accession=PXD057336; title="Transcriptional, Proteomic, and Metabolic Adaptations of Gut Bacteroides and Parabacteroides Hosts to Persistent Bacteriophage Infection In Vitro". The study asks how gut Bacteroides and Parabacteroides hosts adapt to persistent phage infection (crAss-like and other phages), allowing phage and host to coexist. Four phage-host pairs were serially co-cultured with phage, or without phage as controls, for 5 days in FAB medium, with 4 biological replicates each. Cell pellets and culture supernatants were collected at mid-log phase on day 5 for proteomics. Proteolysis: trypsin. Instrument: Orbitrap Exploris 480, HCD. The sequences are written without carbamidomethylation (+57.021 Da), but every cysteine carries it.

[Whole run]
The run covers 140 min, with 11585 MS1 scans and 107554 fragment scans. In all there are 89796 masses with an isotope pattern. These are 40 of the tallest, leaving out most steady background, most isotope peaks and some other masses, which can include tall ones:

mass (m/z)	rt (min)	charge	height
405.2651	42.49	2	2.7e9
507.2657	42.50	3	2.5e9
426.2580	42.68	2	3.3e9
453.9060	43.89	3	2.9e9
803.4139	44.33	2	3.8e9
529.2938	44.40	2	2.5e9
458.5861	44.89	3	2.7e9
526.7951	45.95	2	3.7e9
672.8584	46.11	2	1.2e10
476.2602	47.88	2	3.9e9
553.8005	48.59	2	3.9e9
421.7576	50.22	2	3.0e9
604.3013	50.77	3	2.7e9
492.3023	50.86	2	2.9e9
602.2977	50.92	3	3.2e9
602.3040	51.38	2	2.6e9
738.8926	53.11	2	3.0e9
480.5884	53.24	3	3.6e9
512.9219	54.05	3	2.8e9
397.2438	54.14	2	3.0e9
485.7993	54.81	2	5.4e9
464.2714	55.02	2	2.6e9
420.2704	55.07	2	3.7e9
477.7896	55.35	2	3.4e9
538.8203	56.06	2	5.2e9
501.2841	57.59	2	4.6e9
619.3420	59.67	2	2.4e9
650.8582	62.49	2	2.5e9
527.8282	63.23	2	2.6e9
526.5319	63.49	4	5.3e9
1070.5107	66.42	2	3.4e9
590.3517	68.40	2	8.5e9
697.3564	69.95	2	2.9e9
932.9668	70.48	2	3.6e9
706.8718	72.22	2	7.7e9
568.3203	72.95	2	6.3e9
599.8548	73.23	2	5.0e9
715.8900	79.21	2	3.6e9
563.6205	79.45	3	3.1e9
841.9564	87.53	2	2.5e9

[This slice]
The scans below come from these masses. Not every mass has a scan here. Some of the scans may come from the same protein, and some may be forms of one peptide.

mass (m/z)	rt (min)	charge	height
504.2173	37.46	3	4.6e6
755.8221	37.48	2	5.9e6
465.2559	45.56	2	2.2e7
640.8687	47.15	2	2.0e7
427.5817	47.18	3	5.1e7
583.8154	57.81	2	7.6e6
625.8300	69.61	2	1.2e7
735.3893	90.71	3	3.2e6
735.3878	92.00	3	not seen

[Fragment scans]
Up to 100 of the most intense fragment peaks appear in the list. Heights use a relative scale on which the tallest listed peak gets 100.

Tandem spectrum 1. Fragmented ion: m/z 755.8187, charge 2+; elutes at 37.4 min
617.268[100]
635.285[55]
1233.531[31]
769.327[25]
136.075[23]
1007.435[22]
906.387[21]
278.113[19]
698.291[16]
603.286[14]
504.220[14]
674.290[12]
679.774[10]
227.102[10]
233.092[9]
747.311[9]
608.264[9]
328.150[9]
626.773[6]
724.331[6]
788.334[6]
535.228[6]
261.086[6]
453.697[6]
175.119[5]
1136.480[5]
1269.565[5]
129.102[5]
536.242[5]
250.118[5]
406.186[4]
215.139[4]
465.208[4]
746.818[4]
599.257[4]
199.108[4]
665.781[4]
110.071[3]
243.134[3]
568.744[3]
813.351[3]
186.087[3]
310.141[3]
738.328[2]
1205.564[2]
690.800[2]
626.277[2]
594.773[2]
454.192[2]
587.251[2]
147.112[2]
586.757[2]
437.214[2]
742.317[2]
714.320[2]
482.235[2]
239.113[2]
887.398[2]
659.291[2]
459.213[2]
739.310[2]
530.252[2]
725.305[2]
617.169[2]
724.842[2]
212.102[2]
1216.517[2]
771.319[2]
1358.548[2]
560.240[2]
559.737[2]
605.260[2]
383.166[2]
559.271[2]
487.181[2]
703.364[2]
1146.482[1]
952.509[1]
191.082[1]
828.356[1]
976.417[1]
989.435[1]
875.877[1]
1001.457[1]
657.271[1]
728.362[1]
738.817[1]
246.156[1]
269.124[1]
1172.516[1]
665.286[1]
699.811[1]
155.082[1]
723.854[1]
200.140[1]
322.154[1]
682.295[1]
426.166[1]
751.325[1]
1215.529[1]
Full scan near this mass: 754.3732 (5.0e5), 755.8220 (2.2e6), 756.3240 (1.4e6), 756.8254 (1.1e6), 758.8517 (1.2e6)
Peptide: YNPETHAYECAR
Certainty: 0.99
From: Type 9 secretion system plug protein N-terminal domain-containing protein (BILFYP9_00696, A0A6N2RQQ0, Bacteroides intestinalis)
Matched peaks:
m/z 175.119: y1
m/z 246.156: y2
m/z 406.186: y3
m/z 535.228: y4
m/z 698.291: y5
m/z 769.327: y6
m/z 906.387: y7
m/z 453.697: y7++
m/z 1007.435: y8
m/z 504.220: y8++
m/z 1136.480: y9
m/z 568.744: y9++
m/z 1233.531: y10
m/z 617.268: y10++
m/z 674.290: y11++
m/z 278.113: b2
m/z 605.260: b5
m/z 742.317: b6
m/z 813.351: b7
m/z 976.417: b8
m/z 751.325: y6-H2O
m/z 559.737: y9-H2O++
m/z 1215.529: y10-H2O
m/z 608.264: y10-H2O++
m/z 665.286: y11-H2O++
m/z 665.781: y11-NH3++
m/z 261.086: b2-NH3
m/z 487.181: b4-NH3
m/z 587.251: b5-H2O
m/z 250.118: a2
m/z 714.320: a6
m/z 746.818: parent-H2O++
m/z 747.311: parent-NH3++
m/z 199.108: PE-CO internal
m/z 212.102: NP internal
m/z 227.102: PE internal
m/z 239.113: TH internal
m/z 310.141: PET-H2O internal
m/z 328.150: PET internal
m/z 465.208: PETH internal
m/z 536.242: PETHA internal
m/z 110.071: imm(H)
m/z 136.075: imm(Y)
m/z 560.240: y9-H2O++ isotope
Probable second peptide in the scan: IEPGNNVEEAHM[+15.9949]R [z=2] - b2 243.134, y2 322.154, y3 459.213, y4 530.252, y5 659.291, y6 788.334, y7 887.398, y10 1172.516, y11 1269.565

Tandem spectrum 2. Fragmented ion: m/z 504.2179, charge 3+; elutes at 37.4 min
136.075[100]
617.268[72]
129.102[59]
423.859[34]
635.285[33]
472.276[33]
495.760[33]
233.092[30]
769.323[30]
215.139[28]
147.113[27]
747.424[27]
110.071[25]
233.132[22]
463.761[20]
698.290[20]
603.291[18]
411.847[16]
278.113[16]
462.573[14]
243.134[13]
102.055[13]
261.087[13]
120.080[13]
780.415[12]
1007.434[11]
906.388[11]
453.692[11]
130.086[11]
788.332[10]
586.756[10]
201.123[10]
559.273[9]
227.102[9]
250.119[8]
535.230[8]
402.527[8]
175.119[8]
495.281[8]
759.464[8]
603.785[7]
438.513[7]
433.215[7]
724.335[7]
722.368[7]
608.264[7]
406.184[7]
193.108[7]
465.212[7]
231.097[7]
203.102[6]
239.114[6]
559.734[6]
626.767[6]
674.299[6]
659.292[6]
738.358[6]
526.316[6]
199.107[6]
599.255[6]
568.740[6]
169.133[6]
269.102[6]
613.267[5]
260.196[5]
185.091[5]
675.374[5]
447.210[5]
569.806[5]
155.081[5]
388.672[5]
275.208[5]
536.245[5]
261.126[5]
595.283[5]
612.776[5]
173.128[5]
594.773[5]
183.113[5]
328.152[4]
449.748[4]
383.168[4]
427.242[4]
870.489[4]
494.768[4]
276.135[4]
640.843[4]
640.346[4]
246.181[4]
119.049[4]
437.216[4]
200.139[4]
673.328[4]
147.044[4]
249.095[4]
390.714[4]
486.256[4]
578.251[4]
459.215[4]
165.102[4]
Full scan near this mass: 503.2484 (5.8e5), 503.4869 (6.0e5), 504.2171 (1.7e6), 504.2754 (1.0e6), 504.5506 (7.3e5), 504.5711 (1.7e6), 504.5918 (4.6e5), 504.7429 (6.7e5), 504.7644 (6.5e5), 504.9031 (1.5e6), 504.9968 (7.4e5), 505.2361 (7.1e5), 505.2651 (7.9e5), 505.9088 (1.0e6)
The same neutral mass as scan 1, in a different charge state and at about the same time. Recurring here: scan 1's y5, y6, y7, y7++, y8, y9++, y10++ and y11++.
Peptide: YNPETHAYECAR
Certainty: 0.99
From: Type 9 secretion system plug protein N-terminal domain-containing protein (BILFYP9_00696, A0A6N2RQQ0, Bacteroides intestinalis)
Matched peaks:
m/z 175.119: y1
m/z 406.184: y3
m/z 535.230: y4
m/z 698.290: y5
m/z 769.323: y6
m/z 906.388: y7
m/z 453.692: y7++
m/z 1007.434: y8
m/z 568.740: y9++
m/z 617.268: y10++
m/z 411.847: y10+++
m/z 674.299: y11++
m/z 278.113: b2
m/z 559.734: y9-H2O++
m/z 608.264: y10-H2O++
m/z 261.087: b2-NH3
m/z 250.119: a2
m/z 328.152: PET internal
m/z 536.245: PETHA internal
m/z 102.055: imm(E)
m/z 110.071: imm(H)
m/z 136.075: imm(Y)

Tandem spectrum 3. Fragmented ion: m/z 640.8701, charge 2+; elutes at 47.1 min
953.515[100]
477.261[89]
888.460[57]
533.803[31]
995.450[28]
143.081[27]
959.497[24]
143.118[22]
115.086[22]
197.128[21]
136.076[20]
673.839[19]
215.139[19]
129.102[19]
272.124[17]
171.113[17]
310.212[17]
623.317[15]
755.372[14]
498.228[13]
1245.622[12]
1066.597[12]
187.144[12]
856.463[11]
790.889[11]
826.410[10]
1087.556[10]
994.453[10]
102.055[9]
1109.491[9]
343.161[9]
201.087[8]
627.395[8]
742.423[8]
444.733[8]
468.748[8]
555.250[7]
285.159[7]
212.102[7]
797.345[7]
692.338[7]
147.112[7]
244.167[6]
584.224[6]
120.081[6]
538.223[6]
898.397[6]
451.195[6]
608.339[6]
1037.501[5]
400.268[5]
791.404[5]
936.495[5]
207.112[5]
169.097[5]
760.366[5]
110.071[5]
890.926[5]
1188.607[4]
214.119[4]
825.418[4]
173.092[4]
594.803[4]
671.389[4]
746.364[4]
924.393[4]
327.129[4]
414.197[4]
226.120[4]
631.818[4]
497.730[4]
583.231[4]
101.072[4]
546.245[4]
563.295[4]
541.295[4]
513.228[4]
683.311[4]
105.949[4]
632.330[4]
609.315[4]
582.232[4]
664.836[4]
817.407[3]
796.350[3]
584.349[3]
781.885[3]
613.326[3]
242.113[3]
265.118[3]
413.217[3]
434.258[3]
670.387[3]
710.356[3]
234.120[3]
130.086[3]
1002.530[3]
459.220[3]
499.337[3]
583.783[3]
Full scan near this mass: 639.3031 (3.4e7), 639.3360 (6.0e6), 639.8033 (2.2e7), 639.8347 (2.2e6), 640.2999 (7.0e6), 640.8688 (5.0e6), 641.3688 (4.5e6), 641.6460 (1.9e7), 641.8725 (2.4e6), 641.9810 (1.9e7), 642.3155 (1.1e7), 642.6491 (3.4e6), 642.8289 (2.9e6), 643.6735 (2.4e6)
Peptide: LTLPNDQVRPK
Certainty: 0.99
From: Type 9 secretion system plug protein N-terminal domain-containing protein (BILFYP9_00696, A0A6N2RQQ0, Bacteroides intestinalis)
Matched peaks:
m/z 147.112: y1
m/z 244.167: y2
m/z 400.268: y3
m/z 499.337: y4
m/z 627.395: y5
m/z 742.423: y6
m/z 856.463: y7
m/z 953.515: y8
m/z 477.261: y8++
m/z 1066.597: y9
m/z 533.803: y9++
m/z 215.139: b2
m/z 129.102: y1-H2O
m/z 130.086: y1-NH3
m/z 936.495: y8-NH3
m/z 468.748: y8-NH3++
m/z 197.128: b2-H2O
m/z 310.212: b3-H2O
m/z 187.144: a2
m/z 327.129: PND internal
m/z 710.356: PNDQVR internal
m/z 101.072: imm(Q)
Probable second peptide in the scan: AAEAAYTGTQAPVEEMRK [z=3] - b2 143.081, b3 272.124, b4 343.161, b5 414.197, y3 434.258, y4 563.295, y5 692.338, y6 791.404, y7 888.460, y8 959.497, y9 1087.556, y10 1188.607, y11 1245.622

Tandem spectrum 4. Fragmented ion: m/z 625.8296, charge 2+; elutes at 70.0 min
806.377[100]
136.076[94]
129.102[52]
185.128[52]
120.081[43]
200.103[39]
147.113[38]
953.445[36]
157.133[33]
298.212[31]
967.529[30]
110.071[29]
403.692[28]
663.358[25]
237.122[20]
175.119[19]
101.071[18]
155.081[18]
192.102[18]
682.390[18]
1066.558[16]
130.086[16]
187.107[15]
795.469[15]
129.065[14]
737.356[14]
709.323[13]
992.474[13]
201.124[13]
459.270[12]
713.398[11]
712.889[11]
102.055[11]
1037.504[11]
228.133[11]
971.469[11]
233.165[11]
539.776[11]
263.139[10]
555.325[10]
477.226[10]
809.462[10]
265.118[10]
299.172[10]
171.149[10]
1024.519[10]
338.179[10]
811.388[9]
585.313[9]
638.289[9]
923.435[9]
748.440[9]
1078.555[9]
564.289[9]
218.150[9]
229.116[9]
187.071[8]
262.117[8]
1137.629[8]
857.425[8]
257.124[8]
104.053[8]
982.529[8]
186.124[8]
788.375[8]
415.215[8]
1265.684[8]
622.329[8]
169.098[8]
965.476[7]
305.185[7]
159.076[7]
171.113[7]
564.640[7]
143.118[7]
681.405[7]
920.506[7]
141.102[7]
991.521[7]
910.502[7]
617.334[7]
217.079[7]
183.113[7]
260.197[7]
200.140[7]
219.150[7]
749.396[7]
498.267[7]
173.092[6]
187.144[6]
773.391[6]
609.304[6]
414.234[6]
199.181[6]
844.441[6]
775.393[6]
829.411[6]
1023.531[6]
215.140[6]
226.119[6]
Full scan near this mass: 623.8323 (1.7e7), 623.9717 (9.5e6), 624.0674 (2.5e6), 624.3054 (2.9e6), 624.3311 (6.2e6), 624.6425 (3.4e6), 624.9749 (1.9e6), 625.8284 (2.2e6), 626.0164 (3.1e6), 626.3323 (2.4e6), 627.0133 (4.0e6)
Peptide: ALIFPAGNEYR
Certainty: 0.99
From: Type 9 secretion system plug protein N-terminal domain-containing protein (BILFYP9_00696, A0A6N2RQQ0, Bacteroides intestinalis)
Matched peaks:
m/z 175.119: y1
m/z 338.179: y2
m/z 638.289: y5
m/z 709.323: y6
m/z 806.377: y7
m/z 403.692: y7++
m/z 953.445: y8
m/z 477.226: y8++
m/z 185.128: b2
m/z 298.212: b3
m/z 157.133: a2
m/z 226.119: PAG internal
m/z 102.055: imm(E)
m/z 120.081: imm(F)
m/z 136.076: imm(Y)

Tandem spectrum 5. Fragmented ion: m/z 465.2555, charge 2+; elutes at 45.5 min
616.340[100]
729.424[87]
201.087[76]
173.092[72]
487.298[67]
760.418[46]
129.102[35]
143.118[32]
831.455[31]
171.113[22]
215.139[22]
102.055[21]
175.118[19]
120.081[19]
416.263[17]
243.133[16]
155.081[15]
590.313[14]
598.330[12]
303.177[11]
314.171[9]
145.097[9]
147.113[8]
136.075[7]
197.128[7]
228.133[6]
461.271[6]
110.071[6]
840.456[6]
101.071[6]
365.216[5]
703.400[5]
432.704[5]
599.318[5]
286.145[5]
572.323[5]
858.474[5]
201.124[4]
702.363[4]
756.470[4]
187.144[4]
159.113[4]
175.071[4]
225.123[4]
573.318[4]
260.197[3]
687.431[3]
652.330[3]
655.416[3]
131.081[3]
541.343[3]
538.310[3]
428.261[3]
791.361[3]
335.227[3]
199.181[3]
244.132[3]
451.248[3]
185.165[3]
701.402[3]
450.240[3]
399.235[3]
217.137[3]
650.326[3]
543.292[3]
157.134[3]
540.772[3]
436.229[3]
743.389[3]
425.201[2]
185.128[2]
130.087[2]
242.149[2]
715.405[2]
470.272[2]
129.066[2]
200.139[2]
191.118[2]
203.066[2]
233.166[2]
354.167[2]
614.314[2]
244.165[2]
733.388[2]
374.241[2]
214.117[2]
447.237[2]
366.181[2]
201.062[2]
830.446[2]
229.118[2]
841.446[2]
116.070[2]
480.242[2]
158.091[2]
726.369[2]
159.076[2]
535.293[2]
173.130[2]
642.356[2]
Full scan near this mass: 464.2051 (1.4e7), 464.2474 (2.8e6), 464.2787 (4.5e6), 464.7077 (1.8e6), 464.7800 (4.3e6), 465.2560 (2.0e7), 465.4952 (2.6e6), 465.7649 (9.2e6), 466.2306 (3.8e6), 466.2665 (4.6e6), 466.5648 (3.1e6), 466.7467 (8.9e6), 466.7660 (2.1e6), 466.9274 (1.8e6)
Peptide: AEIEALQR
Certainty: 0.99
From: Pyridoxal phosphate-dependent aminotransferase (DWX27_00365, A0A415AQK8, Bacteroides intestinalis)
Matched peaks:
m/z 175.118: y1
m/z 303.177: y2
m/z 416.263: y3
m/z 487.298: y4
m/z 616.340: y5
m/z 729.424: y6
m/z 365.216: y6++
m/z 858.474: y7
m/z 201.087: b2
m/z 314.171: b3
m/z 158.091: y1-NH3
m/z 399.235: y3-NH3
m/z 470.272: y4-NH3
m/z 598.330: y5-H2O
m/z 599.318: y5-NH3
m/z 840.456: y7-H2O
m/z 841.446: y7-NH3
m/z 425.201: b4-H2O
m/z 173.092: a2
m/z 157.134: AL-CO internal
m/z 185.128: AL internal
m/z 215.139: EI-CO internal
m/z 225.123: EI-H2O internal
m/z 242.149: LQ internal
m/z 243.133: EI internal
m/z 101.071: imm(Q)
m/z 102.055: imm(E)
Probable second peptide in the scan: VAGLESNIK [z=2] - y1 147.113, b2 171.113, b3 228.133, y2 260.197, y3 374.241, y4 461.271, y5 590.313, y6 703.400, y7 760.418, y8 831.455

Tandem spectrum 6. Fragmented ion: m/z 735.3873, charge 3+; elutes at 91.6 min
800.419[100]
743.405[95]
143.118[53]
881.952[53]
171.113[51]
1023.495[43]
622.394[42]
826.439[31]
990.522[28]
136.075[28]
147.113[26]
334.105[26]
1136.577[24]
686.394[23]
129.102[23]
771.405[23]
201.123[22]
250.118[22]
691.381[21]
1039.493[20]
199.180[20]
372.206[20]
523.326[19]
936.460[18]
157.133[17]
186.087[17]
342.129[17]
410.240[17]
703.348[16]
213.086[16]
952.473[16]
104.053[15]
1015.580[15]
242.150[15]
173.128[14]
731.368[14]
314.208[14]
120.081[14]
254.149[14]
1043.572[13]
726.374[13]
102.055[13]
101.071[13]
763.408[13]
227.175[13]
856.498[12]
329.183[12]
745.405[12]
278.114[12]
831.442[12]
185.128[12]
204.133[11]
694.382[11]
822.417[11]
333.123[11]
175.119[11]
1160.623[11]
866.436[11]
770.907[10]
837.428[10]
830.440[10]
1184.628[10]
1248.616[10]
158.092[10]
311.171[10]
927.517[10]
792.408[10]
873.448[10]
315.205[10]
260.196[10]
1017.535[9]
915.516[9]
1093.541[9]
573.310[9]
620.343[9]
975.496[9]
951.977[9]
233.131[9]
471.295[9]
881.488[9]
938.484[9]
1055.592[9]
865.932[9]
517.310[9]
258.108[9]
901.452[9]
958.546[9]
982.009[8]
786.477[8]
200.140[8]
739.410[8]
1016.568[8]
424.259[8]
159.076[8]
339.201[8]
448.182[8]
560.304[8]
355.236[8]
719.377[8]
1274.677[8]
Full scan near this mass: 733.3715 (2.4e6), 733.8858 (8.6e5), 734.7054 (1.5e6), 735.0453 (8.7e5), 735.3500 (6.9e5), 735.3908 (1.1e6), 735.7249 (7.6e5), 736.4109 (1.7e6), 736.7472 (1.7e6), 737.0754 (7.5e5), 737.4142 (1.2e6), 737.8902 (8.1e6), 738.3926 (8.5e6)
Peptide: GIASLYPDINGLSALKEEASR
Certainty: 0.99
From: Pyridoxal phosphate-dependent aminotransferase (DWX27_00365, A0A415AQK8, Bacteroides intestinalis)
Matched peaks:
m/z 175.119: y1
m/z 719.377: y6
m/z 990.522: y9
m/z 1160.623: y11
m/z 1274.677: y12
m/z 694.382: y13++
m/z 800.419: y15++
m/z 881.952: y16++
m/z 938.484: y17++
m/z 982.009: y18++
m/z 1017.535: y19++
m/z 171.113: b2
m/z 242.150: b3
m/z 329.183: b4
m/z 158.092: y1-NH3
m/z 873.448: y16-NH3++
m/z 311.171: b4-H2O
m/z 424.259: b5-H2O
m/z 143.118: a2
m/z 102.055: imm(E)
m/z 136.075: imm(Y)

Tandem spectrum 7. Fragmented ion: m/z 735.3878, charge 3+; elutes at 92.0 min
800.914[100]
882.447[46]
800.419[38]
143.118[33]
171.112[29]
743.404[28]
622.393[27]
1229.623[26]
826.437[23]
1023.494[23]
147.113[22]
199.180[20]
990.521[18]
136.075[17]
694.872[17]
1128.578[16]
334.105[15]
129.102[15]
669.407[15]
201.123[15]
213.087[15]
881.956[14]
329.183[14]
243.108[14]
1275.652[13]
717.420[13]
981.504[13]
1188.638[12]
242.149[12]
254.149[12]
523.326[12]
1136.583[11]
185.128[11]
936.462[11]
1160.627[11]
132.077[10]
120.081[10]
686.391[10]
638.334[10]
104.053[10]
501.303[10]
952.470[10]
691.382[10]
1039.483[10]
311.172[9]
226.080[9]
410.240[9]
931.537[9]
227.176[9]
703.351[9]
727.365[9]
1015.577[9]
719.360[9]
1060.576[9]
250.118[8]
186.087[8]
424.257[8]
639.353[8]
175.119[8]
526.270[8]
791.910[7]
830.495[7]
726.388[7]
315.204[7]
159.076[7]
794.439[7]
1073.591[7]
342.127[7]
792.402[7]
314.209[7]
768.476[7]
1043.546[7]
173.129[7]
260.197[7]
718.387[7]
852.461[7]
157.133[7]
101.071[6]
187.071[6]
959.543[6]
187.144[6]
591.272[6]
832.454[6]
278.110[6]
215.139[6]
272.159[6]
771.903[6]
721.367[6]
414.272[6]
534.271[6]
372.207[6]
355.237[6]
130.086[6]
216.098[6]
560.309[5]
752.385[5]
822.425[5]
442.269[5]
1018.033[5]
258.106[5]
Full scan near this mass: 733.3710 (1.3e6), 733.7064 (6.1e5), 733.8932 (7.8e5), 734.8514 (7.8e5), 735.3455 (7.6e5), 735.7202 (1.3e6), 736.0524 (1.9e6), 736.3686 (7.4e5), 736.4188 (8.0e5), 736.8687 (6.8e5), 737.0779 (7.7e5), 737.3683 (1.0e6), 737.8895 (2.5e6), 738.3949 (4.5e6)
The same precursor as scan 6 and at about the same time. Shared peaks include that scan's b2, b3, b4, y1, y9, y11, y15++ and y16++.
Peptide: GIASLYPDINGLSALKEEASR
Certainty: 0.99
From: Pyridoxal phosphate-dependent aminotransferase (DWX27_00365, A0A415AQK8, Bacteroides intestinalis)
Matched peaks:
m/z 175.119: y1
m/z 591.272: y5
m/z 719.360: y6
m/z 832.454: y7
m/z 990.521: y9
m/z 1160.627: y11
m/z 800.419: y15++
m/z 881.956: y16++
m/z 171.112: b2
m/z 242.149: b3
m/z 329.183: b4
m/z 442.269: b5
m/z 791.910: y15-NH3++
m/z 311.172: b4-H2O
m/z 424.257: b5-H2O
m/z 143.118: a2
m/z 414.272: a5
m/z 254.149: IAS-H2O internal
m/z 272.159: IAS internal
m/z 136.075: imm(Y)

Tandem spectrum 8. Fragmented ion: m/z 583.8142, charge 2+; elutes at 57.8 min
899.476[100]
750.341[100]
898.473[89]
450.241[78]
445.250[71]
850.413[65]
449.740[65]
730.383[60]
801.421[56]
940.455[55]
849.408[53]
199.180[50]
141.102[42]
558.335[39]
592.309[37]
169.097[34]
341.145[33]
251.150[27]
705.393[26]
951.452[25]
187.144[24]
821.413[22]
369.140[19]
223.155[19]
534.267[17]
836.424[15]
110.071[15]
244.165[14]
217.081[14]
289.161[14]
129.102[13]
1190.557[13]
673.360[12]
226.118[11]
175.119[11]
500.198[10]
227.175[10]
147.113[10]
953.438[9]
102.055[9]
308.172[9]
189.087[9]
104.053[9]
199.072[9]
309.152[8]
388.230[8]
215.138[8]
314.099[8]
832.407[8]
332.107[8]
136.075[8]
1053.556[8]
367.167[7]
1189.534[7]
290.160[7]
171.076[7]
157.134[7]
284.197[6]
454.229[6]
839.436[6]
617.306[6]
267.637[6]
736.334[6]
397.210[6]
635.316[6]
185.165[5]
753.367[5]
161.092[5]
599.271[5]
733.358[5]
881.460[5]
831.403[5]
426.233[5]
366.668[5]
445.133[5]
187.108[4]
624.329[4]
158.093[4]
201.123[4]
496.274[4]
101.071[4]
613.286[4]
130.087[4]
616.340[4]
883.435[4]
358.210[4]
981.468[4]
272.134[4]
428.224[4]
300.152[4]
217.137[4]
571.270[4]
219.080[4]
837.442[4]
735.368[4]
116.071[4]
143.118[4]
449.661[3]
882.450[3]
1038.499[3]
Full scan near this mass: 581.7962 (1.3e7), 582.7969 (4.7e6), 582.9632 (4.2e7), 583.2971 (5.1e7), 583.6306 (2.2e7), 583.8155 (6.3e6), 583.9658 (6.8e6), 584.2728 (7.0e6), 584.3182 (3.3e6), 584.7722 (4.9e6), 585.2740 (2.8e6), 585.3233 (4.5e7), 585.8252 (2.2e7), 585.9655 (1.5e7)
Peptide: LIGMQQVSYK
Certainty: 0.90
From: Type 9 secretion system plug protein N-terminal domain-containing protein (BILFYP9_00696, A0A6N2RQQ0, Bacteroides intestinalis)
Matched peaks:
m/z 147.113: y1
m/z 397.210: y3
m/z 496.274: y4
m/z 624.329: y5
m/z 883.435: y7
m/z 940.455: y8
m/z 227.175: b2
m/z 284.197: b3
m/z 129.102: y1-H2O
m/z 130.087: y1-NH3
m/z 735.368: y6-NH3
m/z 199.180: a2
m/z 101.071: imm(Q)
m/z 104.053: imm(M)
m/z 136.075: imm(Y)
Probable second peptide in the scan: HIGPETDVPAGDIGVGGR [z=3] - y1 175.119, b2 251.150, y3 289.161, b3 308.172, y4 388.230, y5 445.250, b5 534.267, y6 558.335, b6 635.316, y7 673.360, y8 730.383, b7 750.341, y9 801.421, b8 849.408, y10 898.473

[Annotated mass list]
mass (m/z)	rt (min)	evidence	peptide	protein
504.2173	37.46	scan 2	YNPETHAYECAR	Type 9 secretion system plug protein N-terminal domain-containing protein (A0A6N2RQQ0)
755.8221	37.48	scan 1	YNPETHAYECAR	Type 9 secretion system plug protein N-terminal domain-containing protein (A0A6N2RQQ0)
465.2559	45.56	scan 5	AEIEALQR	Pyridoxal phosphate-dependent aminotransferase (A0A415AQK8)
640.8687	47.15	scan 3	LTLPNDQVRPK	Type 9 secretion system plug protein N-terminal domain-containing protein (A0A6N2RQQ0)
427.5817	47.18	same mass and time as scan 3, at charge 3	LTLPNDQVRPK	Type 9 secretion system plug protein N-terminal domain-containing protein (A0A6N2RQQ0)
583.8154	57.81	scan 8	LIGMQQVSYK	Type 9 secretion system plug protein N-terminal domain-containing protein (A0A6N2RQQ0)
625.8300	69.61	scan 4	ALIFPAGNEYR	Type 9 secretion system plug protein N-terminal domain-containing protein (A0A6N2RQQ0)
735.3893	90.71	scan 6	GIASLYPDINGLSALKEEASR	Pyridoxal phosphate-dependent aminotransferase (A0A415AQK8)
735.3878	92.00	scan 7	GIASLYPDINGLSALKEEASR	Pyridoxal phosphate-dependent aminotransferase (A0A415AQK8)

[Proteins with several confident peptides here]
- Scans 1, 2, 3, 4 and 8: 4 peptides of Type 9 secretion system plug protein N-terminal domain-containing protein (BILFYP9_00696, A0A6N2RQQ0, Bacteroides intestinalis). These scans cover residues 117-127, 232-242, 343-354 and 407-416 of its 416 residues.
- Scans 5, 6 and 7: 2 peptides of Pyridoxal phosphate-dependent aminotransferase (DWX27_00365, A0A415AQK8, Bacteroides intestinalis). These scans cover residues 65-93 of its 438 residues.